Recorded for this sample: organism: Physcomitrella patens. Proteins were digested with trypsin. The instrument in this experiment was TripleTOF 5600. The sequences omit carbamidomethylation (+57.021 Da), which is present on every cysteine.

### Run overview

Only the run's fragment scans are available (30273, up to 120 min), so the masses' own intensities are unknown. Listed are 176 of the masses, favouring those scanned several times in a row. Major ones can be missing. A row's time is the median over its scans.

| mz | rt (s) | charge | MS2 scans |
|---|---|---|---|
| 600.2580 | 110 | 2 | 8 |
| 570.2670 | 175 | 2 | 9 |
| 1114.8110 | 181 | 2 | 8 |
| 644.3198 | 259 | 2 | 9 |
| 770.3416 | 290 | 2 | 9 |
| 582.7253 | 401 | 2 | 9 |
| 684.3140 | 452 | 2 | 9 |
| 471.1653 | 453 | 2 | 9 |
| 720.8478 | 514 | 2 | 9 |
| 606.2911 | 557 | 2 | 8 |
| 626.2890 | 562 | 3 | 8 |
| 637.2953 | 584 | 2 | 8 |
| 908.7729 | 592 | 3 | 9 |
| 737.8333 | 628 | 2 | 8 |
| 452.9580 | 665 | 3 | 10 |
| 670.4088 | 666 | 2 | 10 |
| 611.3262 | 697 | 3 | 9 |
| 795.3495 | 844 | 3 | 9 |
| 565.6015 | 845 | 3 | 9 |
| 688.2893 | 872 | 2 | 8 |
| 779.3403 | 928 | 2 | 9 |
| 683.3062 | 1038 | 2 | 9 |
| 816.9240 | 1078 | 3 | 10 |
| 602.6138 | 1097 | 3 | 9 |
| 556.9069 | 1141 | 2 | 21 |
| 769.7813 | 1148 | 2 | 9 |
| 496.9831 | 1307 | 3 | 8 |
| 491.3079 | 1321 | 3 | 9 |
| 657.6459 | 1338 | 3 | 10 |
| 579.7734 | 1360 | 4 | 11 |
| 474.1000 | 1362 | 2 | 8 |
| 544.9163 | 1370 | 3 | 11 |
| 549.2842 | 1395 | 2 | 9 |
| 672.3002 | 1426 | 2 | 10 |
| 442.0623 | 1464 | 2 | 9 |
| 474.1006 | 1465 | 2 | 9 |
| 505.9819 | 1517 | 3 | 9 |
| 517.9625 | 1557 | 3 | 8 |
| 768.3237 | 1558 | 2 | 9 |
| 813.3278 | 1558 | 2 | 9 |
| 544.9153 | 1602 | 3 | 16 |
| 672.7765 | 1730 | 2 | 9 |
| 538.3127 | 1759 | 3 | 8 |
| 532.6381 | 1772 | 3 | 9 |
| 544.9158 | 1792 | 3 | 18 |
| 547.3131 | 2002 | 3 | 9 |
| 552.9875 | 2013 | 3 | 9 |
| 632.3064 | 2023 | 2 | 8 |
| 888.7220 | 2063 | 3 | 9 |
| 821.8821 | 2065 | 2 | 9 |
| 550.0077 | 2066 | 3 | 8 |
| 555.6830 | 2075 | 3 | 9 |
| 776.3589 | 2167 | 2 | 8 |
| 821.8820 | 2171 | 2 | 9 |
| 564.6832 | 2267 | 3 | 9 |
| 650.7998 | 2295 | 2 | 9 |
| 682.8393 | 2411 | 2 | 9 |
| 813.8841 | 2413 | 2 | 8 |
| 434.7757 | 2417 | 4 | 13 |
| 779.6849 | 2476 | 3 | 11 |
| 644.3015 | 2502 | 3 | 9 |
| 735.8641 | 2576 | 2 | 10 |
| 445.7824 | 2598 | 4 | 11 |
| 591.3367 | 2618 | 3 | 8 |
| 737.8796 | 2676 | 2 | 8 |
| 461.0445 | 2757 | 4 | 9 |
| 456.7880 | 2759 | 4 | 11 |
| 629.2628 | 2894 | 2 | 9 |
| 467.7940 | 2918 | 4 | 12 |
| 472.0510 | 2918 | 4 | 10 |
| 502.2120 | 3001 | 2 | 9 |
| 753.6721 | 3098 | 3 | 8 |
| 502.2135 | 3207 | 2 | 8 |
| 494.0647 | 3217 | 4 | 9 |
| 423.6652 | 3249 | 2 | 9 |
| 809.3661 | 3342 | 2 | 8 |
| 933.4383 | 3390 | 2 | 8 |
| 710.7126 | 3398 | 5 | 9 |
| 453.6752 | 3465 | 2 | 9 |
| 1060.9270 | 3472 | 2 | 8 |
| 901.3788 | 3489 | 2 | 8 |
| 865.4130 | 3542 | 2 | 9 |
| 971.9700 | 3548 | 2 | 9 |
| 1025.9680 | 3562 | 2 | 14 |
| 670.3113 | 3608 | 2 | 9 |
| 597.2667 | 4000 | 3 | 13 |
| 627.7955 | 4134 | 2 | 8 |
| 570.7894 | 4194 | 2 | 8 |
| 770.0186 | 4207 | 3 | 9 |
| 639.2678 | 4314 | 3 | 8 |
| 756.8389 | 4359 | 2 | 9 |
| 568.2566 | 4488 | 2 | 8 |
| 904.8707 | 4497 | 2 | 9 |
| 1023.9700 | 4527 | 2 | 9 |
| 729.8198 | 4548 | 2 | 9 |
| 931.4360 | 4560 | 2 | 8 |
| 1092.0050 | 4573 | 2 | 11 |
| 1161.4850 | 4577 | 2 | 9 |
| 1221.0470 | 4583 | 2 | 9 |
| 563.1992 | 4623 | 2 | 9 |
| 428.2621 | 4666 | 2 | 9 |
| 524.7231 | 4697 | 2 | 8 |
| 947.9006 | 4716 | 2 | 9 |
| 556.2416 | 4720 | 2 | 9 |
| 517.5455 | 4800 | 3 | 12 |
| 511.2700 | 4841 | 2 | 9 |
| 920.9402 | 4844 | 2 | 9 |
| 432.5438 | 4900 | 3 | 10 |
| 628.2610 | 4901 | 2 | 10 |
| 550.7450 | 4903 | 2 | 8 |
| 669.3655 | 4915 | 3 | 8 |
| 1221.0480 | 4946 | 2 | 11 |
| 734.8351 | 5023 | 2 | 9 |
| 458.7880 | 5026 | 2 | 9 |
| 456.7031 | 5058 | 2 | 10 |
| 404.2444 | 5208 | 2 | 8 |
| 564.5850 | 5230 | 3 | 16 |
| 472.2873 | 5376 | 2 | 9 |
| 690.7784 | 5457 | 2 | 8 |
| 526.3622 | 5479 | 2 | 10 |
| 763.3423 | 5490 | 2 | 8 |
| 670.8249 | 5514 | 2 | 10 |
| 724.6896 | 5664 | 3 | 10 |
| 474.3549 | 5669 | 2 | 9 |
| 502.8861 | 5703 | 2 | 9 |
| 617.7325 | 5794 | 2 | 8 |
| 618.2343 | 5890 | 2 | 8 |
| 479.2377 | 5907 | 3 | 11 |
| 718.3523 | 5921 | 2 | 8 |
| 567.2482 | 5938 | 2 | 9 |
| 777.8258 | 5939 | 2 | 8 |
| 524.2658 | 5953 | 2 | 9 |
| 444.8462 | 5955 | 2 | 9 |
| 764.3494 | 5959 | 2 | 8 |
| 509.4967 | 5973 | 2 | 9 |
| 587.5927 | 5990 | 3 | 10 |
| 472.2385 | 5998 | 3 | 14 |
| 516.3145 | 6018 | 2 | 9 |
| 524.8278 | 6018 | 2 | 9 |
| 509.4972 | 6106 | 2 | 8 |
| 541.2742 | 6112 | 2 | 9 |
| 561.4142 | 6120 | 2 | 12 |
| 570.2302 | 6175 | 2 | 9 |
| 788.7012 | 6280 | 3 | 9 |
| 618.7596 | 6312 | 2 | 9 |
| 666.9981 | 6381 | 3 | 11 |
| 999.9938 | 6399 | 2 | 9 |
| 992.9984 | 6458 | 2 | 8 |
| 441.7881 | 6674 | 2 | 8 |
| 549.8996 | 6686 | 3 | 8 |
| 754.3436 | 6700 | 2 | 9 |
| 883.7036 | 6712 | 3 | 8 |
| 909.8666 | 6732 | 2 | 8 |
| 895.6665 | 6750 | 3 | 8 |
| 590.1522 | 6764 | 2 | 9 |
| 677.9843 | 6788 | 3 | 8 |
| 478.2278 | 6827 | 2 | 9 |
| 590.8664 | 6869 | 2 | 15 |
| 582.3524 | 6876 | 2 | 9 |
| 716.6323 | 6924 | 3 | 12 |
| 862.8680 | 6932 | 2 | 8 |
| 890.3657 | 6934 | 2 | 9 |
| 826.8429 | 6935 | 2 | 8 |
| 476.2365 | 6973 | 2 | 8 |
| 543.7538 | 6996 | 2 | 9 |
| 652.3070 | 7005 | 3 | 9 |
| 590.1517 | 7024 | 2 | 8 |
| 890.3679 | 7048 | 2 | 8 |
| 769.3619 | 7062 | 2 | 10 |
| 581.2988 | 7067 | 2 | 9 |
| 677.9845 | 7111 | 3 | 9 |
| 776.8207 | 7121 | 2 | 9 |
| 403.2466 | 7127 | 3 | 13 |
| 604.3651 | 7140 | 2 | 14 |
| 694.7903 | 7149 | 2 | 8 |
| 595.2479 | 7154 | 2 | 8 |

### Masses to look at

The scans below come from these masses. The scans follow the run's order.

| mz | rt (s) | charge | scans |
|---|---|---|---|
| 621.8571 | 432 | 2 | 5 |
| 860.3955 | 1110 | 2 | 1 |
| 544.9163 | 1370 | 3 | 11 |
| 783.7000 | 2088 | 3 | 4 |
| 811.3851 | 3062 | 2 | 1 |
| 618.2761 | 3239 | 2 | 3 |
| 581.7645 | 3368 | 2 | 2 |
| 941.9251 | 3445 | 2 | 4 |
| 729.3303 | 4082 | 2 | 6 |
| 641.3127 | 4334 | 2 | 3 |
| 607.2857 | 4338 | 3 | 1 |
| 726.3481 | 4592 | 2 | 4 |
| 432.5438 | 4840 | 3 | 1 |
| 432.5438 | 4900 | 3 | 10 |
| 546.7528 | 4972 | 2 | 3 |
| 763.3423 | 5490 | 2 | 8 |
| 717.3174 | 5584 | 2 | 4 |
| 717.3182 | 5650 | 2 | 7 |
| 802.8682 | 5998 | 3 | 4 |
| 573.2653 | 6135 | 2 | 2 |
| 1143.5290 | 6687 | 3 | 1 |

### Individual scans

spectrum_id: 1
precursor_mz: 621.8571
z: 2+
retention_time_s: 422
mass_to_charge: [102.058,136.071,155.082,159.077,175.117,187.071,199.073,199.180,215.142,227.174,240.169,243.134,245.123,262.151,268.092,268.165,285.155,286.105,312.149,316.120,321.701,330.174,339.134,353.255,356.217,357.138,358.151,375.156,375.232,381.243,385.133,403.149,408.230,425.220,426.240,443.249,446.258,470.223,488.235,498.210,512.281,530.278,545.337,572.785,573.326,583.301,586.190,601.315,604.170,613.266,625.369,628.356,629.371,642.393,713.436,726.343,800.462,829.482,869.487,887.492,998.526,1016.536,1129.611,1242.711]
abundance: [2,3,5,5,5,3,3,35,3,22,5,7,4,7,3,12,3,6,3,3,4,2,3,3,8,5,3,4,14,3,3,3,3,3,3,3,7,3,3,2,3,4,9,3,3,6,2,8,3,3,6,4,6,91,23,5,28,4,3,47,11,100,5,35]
Matches:
#1 LIESSAPGIISR	almost certain
Peak assignments:
ion	m/z
int. PG	155.082
int. SA	159.077
y1	175.117
a2	199.180
b2	227.174
int. IE	243.134
y2-NH3	245.123
y2	262.151
int. PGI	268.165
y6^2+	321.701
b3	356.217
y3	375.232
b4	443.249
b5	530.278
y5	545.337
a6	573.326
b6-H2O	583.301
b6	601.315
y6-NH3	625.369
y6	642.393
y7	713.436
y8	800.462
y9-H2O	869.487
y9	887.492
y10-H2O	998.526
y10	1016.536
y11	1129.611

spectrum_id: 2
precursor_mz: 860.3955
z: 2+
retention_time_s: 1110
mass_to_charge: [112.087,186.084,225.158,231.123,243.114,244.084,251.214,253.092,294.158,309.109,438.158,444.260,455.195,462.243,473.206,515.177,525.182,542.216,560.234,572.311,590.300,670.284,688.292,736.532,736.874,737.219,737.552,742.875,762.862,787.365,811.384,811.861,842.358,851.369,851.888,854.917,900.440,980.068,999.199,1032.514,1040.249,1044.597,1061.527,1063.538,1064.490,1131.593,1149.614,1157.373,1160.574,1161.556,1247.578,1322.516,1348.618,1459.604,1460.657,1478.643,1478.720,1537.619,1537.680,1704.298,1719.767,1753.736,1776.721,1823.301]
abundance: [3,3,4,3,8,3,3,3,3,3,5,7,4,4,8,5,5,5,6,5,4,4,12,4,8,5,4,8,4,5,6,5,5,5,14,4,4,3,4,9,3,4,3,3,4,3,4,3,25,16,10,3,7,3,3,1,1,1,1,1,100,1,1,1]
Matches:
#1 GGQETSPYLVSSSS[Phospho]LK	about even
#2 GGQETSPYLVSSS[Phospho]SLK	less likely
#3 GGQETSPYLVSS[Phospho]SSLK	less likely
#4 GGQETSPYLVS[Phospho]SSSLK	less likely
Peak assignments (best match):
ion	m/z
b3	243.114
b5-H2O	455.195
b5	473.206
b6-H2O	542.216
b6	560.234
y6-H2O	670.284
y6	688.292
y7	787.365
precursor-NH3^2+	851.888
y8	900.440
b10	1032.514
y11-H3PO4	1149.614
y10	1160.574
y11	1247.578
y12	1348.618
y13-NH3	1460.657

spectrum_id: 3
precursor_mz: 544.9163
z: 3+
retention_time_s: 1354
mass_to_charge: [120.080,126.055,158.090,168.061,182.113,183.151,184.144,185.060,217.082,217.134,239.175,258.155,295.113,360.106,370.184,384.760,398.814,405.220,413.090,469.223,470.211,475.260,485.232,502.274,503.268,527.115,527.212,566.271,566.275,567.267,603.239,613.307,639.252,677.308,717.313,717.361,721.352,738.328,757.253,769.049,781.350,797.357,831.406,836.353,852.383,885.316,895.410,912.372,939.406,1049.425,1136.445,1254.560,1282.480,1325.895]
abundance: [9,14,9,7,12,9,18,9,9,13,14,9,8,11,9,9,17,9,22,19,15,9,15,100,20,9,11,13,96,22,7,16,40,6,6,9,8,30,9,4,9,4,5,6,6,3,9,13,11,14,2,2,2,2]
Matches: no reliable match

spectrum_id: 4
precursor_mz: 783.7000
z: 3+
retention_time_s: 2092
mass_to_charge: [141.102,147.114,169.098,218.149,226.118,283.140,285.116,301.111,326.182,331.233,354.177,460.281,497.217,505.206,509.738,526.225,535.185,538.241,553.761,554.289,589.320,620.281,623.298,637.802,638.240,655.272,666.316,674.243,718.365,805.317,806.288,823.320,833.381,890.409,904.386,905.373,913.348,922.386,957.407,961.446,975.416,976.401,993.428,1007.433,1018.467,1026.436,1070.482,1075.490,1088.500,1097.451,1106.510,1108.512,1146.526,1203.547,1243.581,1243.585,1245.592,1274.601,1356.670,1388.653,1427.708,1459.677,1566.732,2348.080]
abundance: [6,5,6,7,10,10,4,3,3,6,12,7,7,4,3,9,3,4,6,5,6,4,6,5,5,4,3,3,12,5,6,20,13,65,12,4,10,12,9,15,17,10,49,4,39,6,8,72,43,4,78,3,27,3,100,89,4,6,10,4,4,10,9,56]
Matches:
#1 GGSTGYDNAVALPAGGAGDEEELAK	almost certain
Peak assignments:
ion	m/z
int. PA-CO	141.102
y1	147.114
int. PA	169.098
y2	218.149
int. PAG	226.118
int. PAGG	283.140
b4-H2O	285.116
y3	331.233
int. PAGGA	354.177
y4	460.281
b6-H2O	505.206
y10^2+	509.738
y11^2+	538.241
y5	589.320
b7	638.240
y6	718.365
b9-H2O	805.317
b9-NH3	806.288
b9	823.320
y7	833.381
y8	890.409
b10-H2O	904.386
b10-NH3	905.373
b10	922.386
y9	961.446
b11-H2O	975.416
b11-NH3	976.401
b11	993.428
y10	1018.467
y11	1075.490
b12-H2O	1088.500
b12	1106.510
y12	1146.526
y13	1243.581
b14	1274.601
y14	1356.670
b16	1388.653
y15	1427.708
b17	1459.677

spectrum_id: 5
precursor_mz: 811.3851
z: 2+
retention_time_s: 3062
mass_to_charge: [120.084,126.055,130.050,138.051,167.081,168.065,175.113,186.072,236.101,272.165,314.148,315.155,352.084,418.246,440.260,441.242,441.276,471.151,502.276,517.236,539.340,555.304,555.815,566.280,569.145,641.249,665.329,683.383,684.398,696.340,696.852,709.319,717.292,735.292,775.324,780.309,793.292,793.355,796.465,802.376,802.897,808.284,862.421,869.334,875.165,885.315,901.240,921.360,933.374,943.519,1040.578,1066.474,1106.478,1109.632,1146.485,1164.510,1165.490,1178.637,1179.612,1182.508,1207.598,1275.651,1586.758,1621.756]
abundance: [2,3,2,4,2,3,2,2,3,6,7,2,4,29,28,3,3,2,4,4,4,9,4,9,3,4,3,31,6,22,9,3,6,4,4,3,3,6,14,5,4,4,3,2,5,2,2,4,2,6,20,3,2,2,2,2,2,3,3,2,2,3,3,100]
Matches:
#1 ETPSS[Phospho]PFLGSVPAPR	almost certain
Peak assignments:
ion	m/z
y4	440.260
y5	539.340
y11-H3PO4^2+	555.304
y7	683.383
y13^2+	696.340
y8	796.465
precursor-H2O^2+	802.376
b7-H2O	808.284
b8-H2O	921.360
y9	943.519
y10	1040.578
b11-H2O	1164.510
b11	1182.508
y11	1207.598
precursor	1621.756

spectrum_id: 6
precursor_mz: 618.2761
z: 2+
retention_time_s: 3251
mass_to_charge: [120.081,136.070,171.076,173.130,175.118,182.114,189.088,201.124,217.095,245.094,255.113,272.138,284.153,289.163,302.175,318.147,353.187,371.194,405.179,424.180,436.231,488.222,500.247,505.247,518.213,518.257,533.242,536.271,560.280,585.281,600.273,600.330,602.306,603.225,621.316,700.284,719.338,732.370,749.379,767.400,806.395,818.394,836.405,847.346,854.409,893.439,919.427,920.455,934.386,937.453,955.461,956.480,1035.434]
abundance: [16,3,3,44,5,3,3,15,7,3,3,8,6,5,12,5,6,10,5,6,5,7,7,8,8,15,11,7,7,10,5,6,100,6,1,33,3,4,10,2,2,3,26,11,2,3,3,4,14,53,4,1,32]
Matches:
#1 SITSFPS[Phospho]FNR	almost certain
Peak assignments:
ion	m/z
imm(F)	120.081
int. TS-H2O	171.076
a2	173.130
y1	175.118
int. TS	189.088
b2	201.124
y2-NH3	272.138
y2	289.163
b3	302.175
b4-H2O	371.194
y6^2+	424.180
y3	436.231
y4-H3PO4	505.247
y8^2+	518.213
b5-H2O	518.257
b5	536.271
y5-H3PO4	602.306
y4	603.225
y5	700.284
y6-H3PO4	749.379
y7-H3PO4	836.405
y6	847.346
y7	934.386
y8-H3PO4	937.453
y8	1035.434

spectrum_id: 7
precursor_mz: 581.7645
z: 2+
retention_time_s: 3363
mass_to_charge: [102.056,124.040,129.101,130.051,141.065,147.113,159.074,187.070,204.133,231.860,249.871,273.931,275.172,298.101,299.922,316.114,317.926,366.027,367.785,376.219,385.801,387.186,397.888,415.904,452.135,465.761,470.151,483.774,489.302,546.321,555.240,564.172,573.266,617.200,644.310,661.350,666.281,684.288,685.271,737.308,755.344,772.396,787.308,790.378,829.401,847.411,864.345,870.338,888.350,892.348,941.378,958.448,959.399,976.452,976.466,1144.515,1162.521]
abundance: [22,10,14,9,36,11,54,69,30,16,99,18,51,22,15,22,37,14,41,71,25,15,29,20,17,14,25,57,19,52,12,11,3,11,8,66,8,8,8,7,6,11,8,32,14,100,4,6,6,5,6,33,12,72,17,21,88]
Matches:
#1 GEEGEDGLTAGK	almost certain
Peak assignments:
ion	m/z
imm(E)	102.056
y1-H2O	129.101
y1	147.113
a2	159.074
b2	187.070
y2	204.133
y3	275.172
b3-H2O	298.101
b3	316.114
y4	376.219
y8-NH3^2+	387.186
y5	489.302
y6	546.321
b6	617.200
y7	661.350
y8-H2O	772.396
b8	787.308
y9-H2O	829.401
y9	847.411
b9-H2O	870.338
b9	888.350
b10-H2O	941.378
y10-H2O	958.448
b10	959.399
y10	976.452
precursor	1162.521

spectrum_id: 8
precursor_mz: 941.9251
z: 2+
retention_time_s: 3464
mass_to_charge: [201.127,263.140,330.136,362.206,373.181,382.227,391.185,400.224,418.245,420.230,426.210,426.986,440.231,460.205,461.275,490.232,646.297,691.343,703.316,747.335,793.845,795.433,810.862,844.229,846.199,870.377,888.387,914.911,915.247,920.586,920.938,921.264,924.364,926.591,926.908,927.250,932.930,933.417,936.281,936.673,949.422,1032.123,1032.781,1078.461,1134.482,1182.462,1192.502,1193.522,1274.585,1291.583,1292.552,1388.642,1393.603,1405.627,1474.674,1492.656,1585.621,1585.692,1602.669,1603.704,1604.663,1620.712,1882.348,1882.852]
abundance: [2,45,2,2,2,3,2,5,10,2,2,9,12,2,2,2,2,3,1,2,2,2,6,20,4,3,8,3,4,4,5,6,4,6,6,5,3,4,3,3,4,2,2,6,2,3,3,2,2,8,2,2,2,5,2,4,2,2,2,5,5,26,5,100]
Matches:
#1 GGLDFTKDDENVNSQPF	almost certain
Peak assignments:
ion	m/z
y2	263.140
int. TKDD	460.205
b5	490.232
b12^2+	646.297
y6	691.343
b13^2+	703.316
b15^2+	810.862
precursor-H2O^2+	932.930
precursor-NH3^2+	933.417
b9	949.422
b10	1078.461
b11	1192.502
y11-H2O	1274.585
b12	1291.583
b13	1405.627
b14	1492.656
b15-NH3	1603.704
b15	1620.712
precursor	1882.852

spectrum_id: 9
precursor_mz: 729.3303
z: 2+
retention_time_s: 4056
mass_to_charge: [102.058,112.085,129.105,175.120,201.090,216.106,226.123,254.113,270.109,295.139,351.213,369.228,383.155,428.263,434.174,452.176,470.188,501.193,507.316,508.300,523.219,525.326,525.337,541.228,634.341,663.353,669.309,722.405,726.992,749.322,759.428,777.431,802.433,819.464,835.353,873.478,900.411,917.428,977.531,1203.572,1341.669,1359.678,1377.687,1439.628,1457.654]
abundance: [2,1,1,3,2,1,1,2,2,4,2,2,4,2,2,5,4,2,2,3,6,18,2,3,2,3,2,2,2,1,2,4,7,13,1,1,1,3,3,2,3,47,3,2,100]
Matches:
#1 [Gln->pyro-Glu]-QAAESAPAGS[Phospho]PPRR	almost certain
Peak assignments:
ion	m/z
y1	175.120
a3	226.123
b3	254.113
int. PPR	351.213
b4	383.155
b5-H2O	452.176
b5	470.188
y4-H2O	507.316
y4-NH3	508.300
b6-H2O	523.219
y4	525.326
b6	541.228
y7-H3PO4	722.405
b9-NH3	749.322
y8-H3PO4	819.464
b10-H3PO4	835.353
y8-NH3	900.411
y8	917.428
y10-H3PO4	977.531
precursor	1457.654

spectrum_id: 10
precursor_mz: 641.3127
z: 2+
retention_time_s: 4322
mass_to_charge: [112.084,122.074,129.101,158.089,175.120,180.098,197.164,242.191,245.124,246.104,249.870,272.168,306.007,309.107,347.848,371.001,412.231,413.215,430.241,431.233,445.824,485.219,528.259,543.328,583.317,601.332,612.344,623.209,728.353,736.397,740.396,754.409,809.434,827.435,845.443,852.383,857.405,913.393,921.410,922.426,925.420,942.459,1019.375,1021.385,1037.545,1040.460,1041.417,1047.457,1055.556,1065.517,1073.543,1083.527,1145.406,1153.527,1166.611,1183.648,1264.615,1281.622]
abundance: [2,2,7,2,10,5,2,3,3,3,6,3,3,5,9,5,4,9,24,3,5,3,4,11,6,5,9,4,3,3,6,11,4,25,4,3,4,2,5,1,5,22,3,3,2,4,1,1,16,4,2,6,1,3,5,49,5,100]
Matches:
#1 KLDSQS[Phospho]LPASR	highly likely
Peak assignments:
ion	m/z
y1	175.120
b2	242.191
y2-NH3	245.124
y5^2+	272.168
y4-H2O	412.231
y4-NH3	413.215
y4	430.241
y5	543.328
y6-H3PO4	612.344
y7-H3PO4	740.396
b7-H3PO4	754.409
y8-H3PO4	827.435
b7	852.383
y8	925.420
y9-H3PO4	942.459
y9	1040.460
y10-H3PO4	1055.556
y10	1153.527
precursor	1281.622

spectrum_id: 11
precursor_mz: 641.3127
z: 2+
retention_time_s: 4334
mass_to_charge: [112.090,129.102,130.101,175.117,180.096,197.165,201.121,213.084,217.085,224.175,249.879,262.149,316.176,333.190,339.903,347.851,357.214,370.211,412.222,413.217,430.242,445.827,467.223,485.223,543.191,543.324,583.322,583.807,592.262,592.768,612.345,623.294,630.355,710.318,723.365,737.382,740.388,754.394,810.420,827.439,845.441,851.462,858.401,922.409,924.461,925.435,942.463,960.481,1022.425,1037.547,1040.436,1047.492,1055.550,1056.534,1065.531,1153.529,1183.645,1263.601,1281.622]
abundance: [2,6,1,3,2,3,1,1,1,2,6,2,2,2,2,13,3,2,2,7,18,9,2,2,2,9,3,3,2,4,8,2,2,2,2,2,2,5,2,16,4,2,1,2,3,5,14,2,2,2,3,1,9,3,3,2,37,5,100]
Same precursor as scan 10 and at about the same time. Shared peaks include that scan's y1, y4, y5, y9 and y10.
Matches:
#1 KLDSQS[Phospho]LPASR	more likely than not
#2 KLDS[Phospho]QSLPASR	less likely
Peak assignments (best match):
ion	m/z
y1	175.117
b2-H2O	224.175
y2	262.149
y3	333.190
b3	357.214
y4-NH3	413.217
y4	430.242
y5	543.324
y6-H3PO4	612.345
y6	710.318
y8-H3PO4	827.439
b8-H3PO4	851.462
y9-H3PO4	942.463
y9-H2O	1022.425
y9	1040.436
y10-H3PO4	1055.550
y10	1153.529
precursor	1281.622

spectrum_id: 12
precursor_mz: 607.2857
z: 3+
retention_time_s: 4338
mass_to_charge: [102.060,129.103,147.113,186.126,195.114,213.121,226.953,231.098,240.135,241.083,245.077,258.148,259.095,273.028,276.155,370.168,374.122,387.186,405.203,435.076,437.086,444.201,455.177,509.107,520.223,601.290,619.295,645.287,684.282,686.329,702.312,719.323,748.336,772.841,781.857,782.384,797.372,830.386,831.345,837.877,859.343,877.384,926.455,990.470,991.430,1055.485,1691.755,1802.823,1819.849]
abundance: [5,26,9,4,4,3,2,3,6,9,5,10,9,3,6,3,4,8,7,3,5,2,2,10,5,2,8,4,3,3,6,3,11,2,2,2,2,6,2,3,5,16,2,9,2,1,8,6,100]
Matches:
#1 KEEEEGKIEEVDEEK	almost certain
Peak assignments:
ion	m/z
y1-H2O	129.103
y1	147.113
b2-H2O	240.135
b2	258.148
y2	276.155
int. DEE	374.122
b3	387.186
y3	405.203
y4	520.223
b10^2+	601.290
y5	619.295
b6-H2O	684.282
y6	748.336
b13^2+	772.841
y13^2+	781.857
b7	830.386
y14-NH3^2+	837.877
y7	877.384
b8-NH3	926.455
y8	990.470
b9-NH3	1055.485
y14	1691.755
precursor	1819.849

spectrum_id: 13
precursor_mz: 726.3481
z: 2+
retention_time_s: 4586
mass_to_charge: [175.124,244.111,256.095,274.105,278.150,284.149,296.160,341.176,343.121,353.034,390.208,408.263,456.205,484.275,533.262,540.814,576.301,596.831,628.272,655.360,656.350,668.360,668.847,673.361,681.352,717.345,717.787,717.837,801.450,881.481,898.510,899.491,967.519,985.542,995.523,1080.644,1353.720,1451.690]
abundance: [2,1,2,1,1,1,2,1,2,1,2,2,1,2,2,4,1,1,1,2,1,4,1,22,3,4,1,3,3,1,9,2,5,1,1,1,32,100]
Matches:
#1 GSELS[Phospho]PKPSVTNR	almost certain
Peak assignments:
ion	m/z
b3-H2O	256.095
b3	274.105
b7-H3PO4^2+	341.176
y3	390.208
b5-H3PO4	456.205
y9-H3PO4^2+	484.275
y9^2+	533.262
y10-H3PO4^2+	540.814
y5	576.301
y6-H2O	655.360
y6	673.361
b7-H3PO4	681.352
precursor-H2O^2+	717.345
precursor-NH3^2+	717.837
y7	801.450
y8-NH3	881.481
y8	898.510
y9-H3PO4	967.519
precursor	1451.690

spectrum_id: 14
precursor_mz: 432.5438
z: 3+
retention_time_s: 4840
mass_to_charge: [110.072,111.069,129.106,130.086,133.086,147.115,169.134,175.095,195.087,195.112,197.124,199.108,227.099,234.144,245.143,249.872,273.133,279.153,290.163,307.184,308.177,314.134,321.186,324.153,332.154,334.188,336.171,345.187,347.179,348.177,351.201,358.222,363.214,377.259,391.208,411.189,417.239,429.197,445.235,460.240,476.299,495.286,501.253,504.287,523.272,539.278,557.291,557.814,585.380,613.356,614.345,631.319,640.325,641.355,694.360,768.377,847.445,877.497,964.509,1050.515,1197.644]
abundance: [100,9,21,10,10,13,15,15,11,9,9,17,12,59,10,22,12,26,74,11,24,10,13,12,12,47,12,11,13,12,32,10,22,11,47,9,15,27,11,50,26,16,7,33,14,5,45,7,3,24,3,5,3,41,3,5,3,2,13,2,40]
Matches:
#1 T[Phospho]LHGLHPPESK	almost certain
Peak assignments:
ion	m/z
imm(H)	110.072
y1-NH3	130.086
y1	147.115
int. HG	195.087
int. PP	195.112
y2	234.144
y5^2+	279.153
int. PES	314.134
b6-H3PO4^2+	321.186
b3-H3PO4	334.188
b4-H3PO4	391.208
int. PPES	411.189
int. HGLH	445.235
y4	460.240
y9^2+	501.253
b5-H3PO4	504.287
y5-H2O	539.278
y5	557.291
y10^2+	557.814
b6-H3PO4	641.355
y6	694.360
y8-NH3	847.445
b9-H3PO4	964.509

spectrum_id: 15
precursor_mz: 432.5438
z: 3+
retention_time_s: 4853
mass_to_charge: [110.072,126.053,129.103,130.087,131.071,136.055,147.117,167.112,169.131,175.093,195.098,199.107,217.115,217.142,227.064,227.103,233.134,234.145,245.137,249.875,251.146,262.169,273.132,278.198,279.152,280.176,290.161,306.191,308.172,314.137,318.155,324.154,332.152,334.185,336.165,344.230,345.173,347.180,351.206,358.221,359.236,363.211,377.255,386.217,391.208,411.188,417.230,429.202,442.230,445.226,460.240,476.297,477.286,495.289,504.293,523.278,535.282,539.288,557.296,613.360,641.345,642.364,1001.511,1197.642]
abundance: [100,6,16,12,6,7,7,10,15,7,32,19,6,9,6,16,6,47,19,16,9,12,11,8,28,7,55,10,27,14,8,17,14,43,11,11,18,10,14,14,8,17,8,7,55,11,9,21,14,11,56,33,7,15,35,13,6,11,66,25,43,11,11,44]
The same precursor as scan 14 and at about the same time. The peaks in common include scan 14's y2, y4, y5 and y5^2+.
Matches:
#1 T[Phospho]LHGLHPPESK	almost certain
Peak assignments:
ion	m/z
imm(H)	110.072
y1-H2O	129.103
y1-NH3	130.087
int. PE-CO	199.107
y2-NH3	217.115
int. PE	227.103
y2	234.145
y5^2+	279.152
int. LHG	308.172
int. PES	314.137
int. PPE	324.154
b3-H3PO4	334.185
y3-H2O	345.173
b4-H3PO4	391.208
int. PPES	411.188
y4-H2O	442.230
y4	460.240
b5-H3PO4	504.293
y5-H2O	539.288
y5	557.296
b6-H3PO4	641.345
y9	1001.511

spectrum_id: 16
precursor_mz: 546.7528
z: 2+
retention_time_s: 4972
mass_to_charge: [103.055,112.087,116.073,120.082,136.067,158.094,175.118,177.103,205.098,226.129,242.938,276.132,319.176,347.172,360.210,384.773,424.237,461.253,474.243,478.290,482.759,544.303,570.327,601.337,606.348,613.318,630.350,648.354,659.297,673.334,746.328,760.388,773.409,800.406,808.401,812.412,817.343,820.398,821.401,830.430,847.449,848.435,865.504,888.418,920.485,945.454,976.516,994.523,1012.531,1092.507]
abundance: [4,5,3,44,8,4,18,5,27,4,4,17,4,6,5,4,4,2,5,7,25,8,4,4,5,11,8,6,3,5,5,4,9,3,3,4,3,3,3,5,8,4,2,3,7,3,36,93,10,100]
Matches:
#1 FGAAST[Phospho]FRR	more likely than not
#2 FGAAS[Phospho]TFRR	less likely
Peak assignments (best match):
ion	m/z
imm(R-NH3)	112.087
imm(F)	120.082
y1-NH3	158.094
y1	175.118
a2	177.103
b2	205.098
b3	276.132
a4	319.176
b4	347.172
y8-H3PO4^2+	424.237
y3-NH3	461.253
y3	478.290
y5-H3PO4	648.354
y4	659.297
y5	746.328
b8-H3PO4	820.398
y8-H3PO4	847.449
y7	888.418

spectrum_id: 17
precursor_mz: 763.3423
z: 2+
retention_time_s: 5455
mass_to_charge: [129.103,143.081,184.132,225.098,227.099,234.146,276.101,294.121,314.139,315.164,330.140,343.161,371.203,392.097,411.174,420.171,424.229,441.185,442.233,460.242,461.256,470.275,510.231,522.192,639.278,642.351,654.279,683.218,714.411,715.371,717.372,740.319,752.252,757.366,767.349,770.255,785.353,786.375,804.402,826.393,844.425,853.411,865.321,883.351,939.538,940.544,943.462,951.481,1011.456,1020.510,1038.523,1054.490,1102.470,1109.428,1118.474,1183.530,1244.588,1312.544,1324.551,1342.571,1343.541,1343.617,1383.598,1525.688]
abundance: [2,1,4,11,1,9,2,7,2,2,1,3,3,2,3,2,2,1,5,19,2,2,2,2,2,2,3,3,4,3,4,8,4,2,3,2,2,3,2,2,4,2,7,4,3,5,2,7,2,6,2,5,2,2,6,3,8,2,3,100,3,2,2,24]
Matches:
#1 AAAEESNLTVES[Phospho]PK	highly likely
Peak assignments:
ion	m/z
y1-H2O	129.103
b2	143.081
b4	343.161
y4-H3PO4	442.233
y4-H2O	522.192
y5	639.278
y6-H3PO4	642.351
y6	740.319
b8	786.375
y7	853.411
y9	1054.490
y10	1183.530
y11	1312.544
y12	1383.598
precursor	1525.688

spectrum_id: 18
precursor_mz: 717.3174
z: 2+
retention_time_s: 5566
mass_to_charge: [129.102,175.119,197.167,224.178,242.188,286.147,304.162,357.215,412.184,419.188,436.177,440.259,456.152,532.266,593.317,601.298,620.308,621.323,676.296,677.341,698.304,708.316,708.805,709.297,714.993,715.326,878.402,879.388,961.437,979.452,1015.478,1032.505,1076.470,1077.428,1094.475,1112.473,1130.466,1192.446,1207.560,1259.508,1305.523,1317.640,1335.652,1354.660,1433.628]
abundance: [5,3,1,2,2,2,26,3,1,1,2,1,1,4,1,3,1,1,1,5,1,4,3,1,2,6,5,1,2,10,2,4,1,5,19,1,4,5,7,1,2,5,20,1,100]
Matches:
#1 KIDTYNS[Phospho]LDER	almost certain
Peak assignments:
ion	m/z
y1	175.119
b2-H2O	224.178
b2	242.188
y2-H2O	286.147
y2	304.162
b3	357.215
y3	419.188
y4	532.266
y5-H3PO4	601.298
b5	621.323
precursor-H2O^2+	708.316
precursor-NH3^2+	708.805
y6-H3PO4	715.326
y7-H3PO4	878.402
y8-H3PO4	979.452
b9-H3PO4	1032.505
y8	1077.428
y9-H3PO4	1094.475
b9-H2O	1112.473
b9	1130.466
y9	1192.446
y10-H3PO4	1207.560
b10	1259.508
y10	1305.523
precursor	1433.628

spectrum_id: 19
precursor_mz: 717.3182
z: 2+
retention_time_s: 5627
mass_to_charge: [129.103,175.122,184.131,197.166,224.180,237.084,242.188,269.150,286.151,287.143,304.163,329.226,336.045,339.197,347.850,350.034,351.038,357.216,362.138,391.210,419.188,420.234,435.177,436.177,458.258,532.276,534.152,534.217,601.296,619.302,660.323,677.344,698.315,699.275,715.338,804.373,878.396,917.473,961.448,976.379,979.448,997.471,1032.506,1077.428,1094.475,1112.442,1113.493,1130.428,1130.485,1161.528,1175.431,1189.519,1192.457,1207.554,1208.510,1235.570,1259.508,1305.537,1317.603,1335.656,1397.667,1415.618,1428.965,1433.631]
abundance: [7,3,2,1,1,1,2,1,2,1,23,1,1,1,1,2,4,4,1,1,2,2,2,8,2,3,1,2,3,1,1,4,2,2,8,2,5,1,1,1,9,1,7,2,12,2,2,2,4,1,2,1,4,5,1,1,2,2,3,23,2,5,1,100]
Same precursor as scan 18. Recurring here: scan 18's b10, y1, y2, y3, y4, y8, y9 and y10.
Matches:
#1 KIDTYNS[Phospho]LDER	almost certain
Peak assignments:
ion	m/z
y1	175.122
b2	242.188
y2-H2O	286.151
y2	304.163
b3	357.216
y3	419.188
b4	458.258
y4	532.276
y5-H3PO4	601.296
y5	699.275
y6-H3PO4	715.338
y7-H3PO4	878.396
b8-H3PO4	917.473
y7	976.379
y8-H3PO4	979.448
b9-H3PO4	1032.506
y8	1077.428
y9-H3PO4	1094.475
b9	1130.485
b10-H3PO4	1161.528
y9-NH3	1175.431
y9	1192.457
y10-H3PO4	1207.554
b10	1259.508
y10	1305.537
precursor	1433.631

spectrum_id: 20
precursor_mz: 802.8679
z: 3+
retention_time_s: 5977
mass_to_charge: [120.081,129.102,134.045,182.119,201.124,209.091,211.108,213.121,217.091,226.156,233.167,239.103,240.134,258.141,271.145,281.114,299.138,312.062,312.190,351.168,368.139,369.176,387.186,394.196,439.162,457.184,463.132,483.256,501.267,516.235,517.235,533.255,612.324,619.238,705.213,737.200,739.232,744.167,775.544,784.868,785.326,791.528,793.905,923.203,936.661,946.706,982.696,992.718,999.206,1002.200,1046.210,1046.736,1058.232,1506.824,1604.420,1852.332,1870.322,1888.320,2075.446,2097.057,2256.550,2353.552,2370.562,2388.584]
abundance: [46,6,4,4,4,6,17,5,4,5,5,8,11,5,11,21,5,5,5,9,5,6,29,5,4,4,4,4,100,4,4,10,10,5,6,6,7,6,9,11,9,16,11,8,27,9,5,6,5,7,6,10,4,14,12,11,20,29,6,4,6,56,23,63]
Matches: no confident match

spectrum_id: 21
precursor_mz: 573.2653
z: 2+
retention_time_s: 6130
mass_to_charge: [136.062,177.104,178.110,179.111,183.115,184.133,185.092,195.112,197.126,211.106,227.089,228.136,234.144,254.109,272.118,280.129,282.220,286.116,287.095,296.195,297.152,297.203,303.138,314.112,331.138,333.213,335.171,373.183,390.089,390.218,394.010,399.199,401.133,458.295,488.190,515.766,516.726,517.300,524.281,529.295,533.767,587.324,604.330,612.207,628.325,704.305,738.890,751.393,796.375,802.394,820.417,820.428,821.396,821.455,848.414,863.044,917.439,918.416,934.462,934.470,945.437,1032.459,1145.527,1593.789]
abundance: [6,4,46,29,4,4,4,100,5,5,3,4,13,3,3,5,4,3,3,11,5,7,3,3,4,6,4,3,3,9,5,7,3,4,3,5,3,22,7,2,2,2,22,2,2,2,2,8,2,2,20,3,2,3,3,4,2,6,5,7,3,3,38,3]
Matches:
#1 LNS[Phospho]FSPSVSK	almost certain
Peak assignments:
ion	m/z
b2-NH3	211.106
b2	228.136
y2	234.144
b3-H3PO4	297.152
y3	333.213
y9^2+	516.726
y5	517.300
precursor-H3PO4^2+	524.281
y6	604.330
b5-NH3	612.207
y7	751.393
y8-H3PO4	820.417
y9-H3PO4	934.462
y9	1032.459
precursor	1145.527

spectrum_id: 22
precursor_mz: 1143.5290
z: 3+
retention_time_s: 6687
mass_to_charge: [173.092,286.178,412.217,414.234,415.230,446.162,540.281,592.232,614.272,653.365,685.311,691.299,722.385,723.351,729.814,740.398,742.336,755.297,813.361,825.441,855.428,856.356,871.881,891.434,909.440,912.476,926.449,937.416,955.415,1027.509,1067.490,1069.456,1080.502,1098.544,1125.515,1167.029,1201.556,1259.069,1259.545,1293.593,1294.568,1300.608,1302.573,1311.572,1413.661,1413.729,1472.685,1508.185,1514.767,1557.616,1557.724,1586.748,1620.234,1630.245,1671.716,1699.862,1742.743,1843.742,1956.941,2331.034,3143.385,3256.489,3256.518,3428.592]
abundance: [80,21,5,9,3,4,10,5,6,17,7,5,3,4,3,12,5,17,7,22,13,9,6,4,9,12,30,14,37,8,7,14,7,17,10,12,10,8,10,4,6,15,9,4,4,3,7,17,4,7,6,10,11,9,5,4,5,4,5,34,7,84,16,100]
Matches: unassigned

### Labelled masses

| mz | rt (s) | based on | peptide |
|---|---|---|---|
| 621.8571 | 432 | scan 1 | LIESSAPGIISR |
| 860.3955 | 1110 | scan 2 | GGQETSPYLVSSSS[Phospho]LK (site uncertain) |
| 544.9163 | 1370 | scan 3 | unassigned |
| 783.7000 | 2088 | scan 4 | GGSTGYDNAVALPAGGAGDEEELAK |
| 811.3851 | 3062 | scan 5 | ETPSS[Phospho]PFLGSVPAPR |
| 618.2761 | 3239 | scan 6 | SITSFPS[Phospho]FNR |
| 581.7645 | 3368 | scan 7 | GEEGEDGLTAGK |
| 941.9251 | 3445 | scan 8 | GGLDFTKDDENVNSQPF |
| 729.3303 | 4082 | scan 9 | [Gln->pyro-Glu]-QAAESAPAGS[Phospho]PPRR |
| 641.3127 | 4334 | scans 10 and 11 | KLDSQS[Phospho]LPASR |
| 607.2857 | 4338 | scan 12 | KEEEEGKIEEVDEEK |
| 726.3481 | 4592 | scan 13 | GSELS[Phospho]PKPSVTNR |
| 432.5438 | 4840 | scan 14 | T[Phospho]LHGLHPPESK |
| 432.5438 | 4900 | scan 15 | T[Phospho]LHGLHPPESK |
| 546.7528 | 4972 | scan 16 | FGAAST[Phospho]FRR (site uncertain) |
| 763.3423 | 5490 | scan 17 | AAAEESNLTVES[Phospho]PK |
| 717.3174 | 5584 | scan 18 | KIDTYNS[Phospho]LDER |
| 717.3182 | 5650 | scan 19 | KIDTYNS[Phospho]LDER |
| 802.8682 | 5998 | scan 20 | unassigned |
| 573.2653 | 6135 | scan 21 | LNS[Phospho]FSPSVSK |
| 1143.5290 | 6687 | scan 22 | unassigned |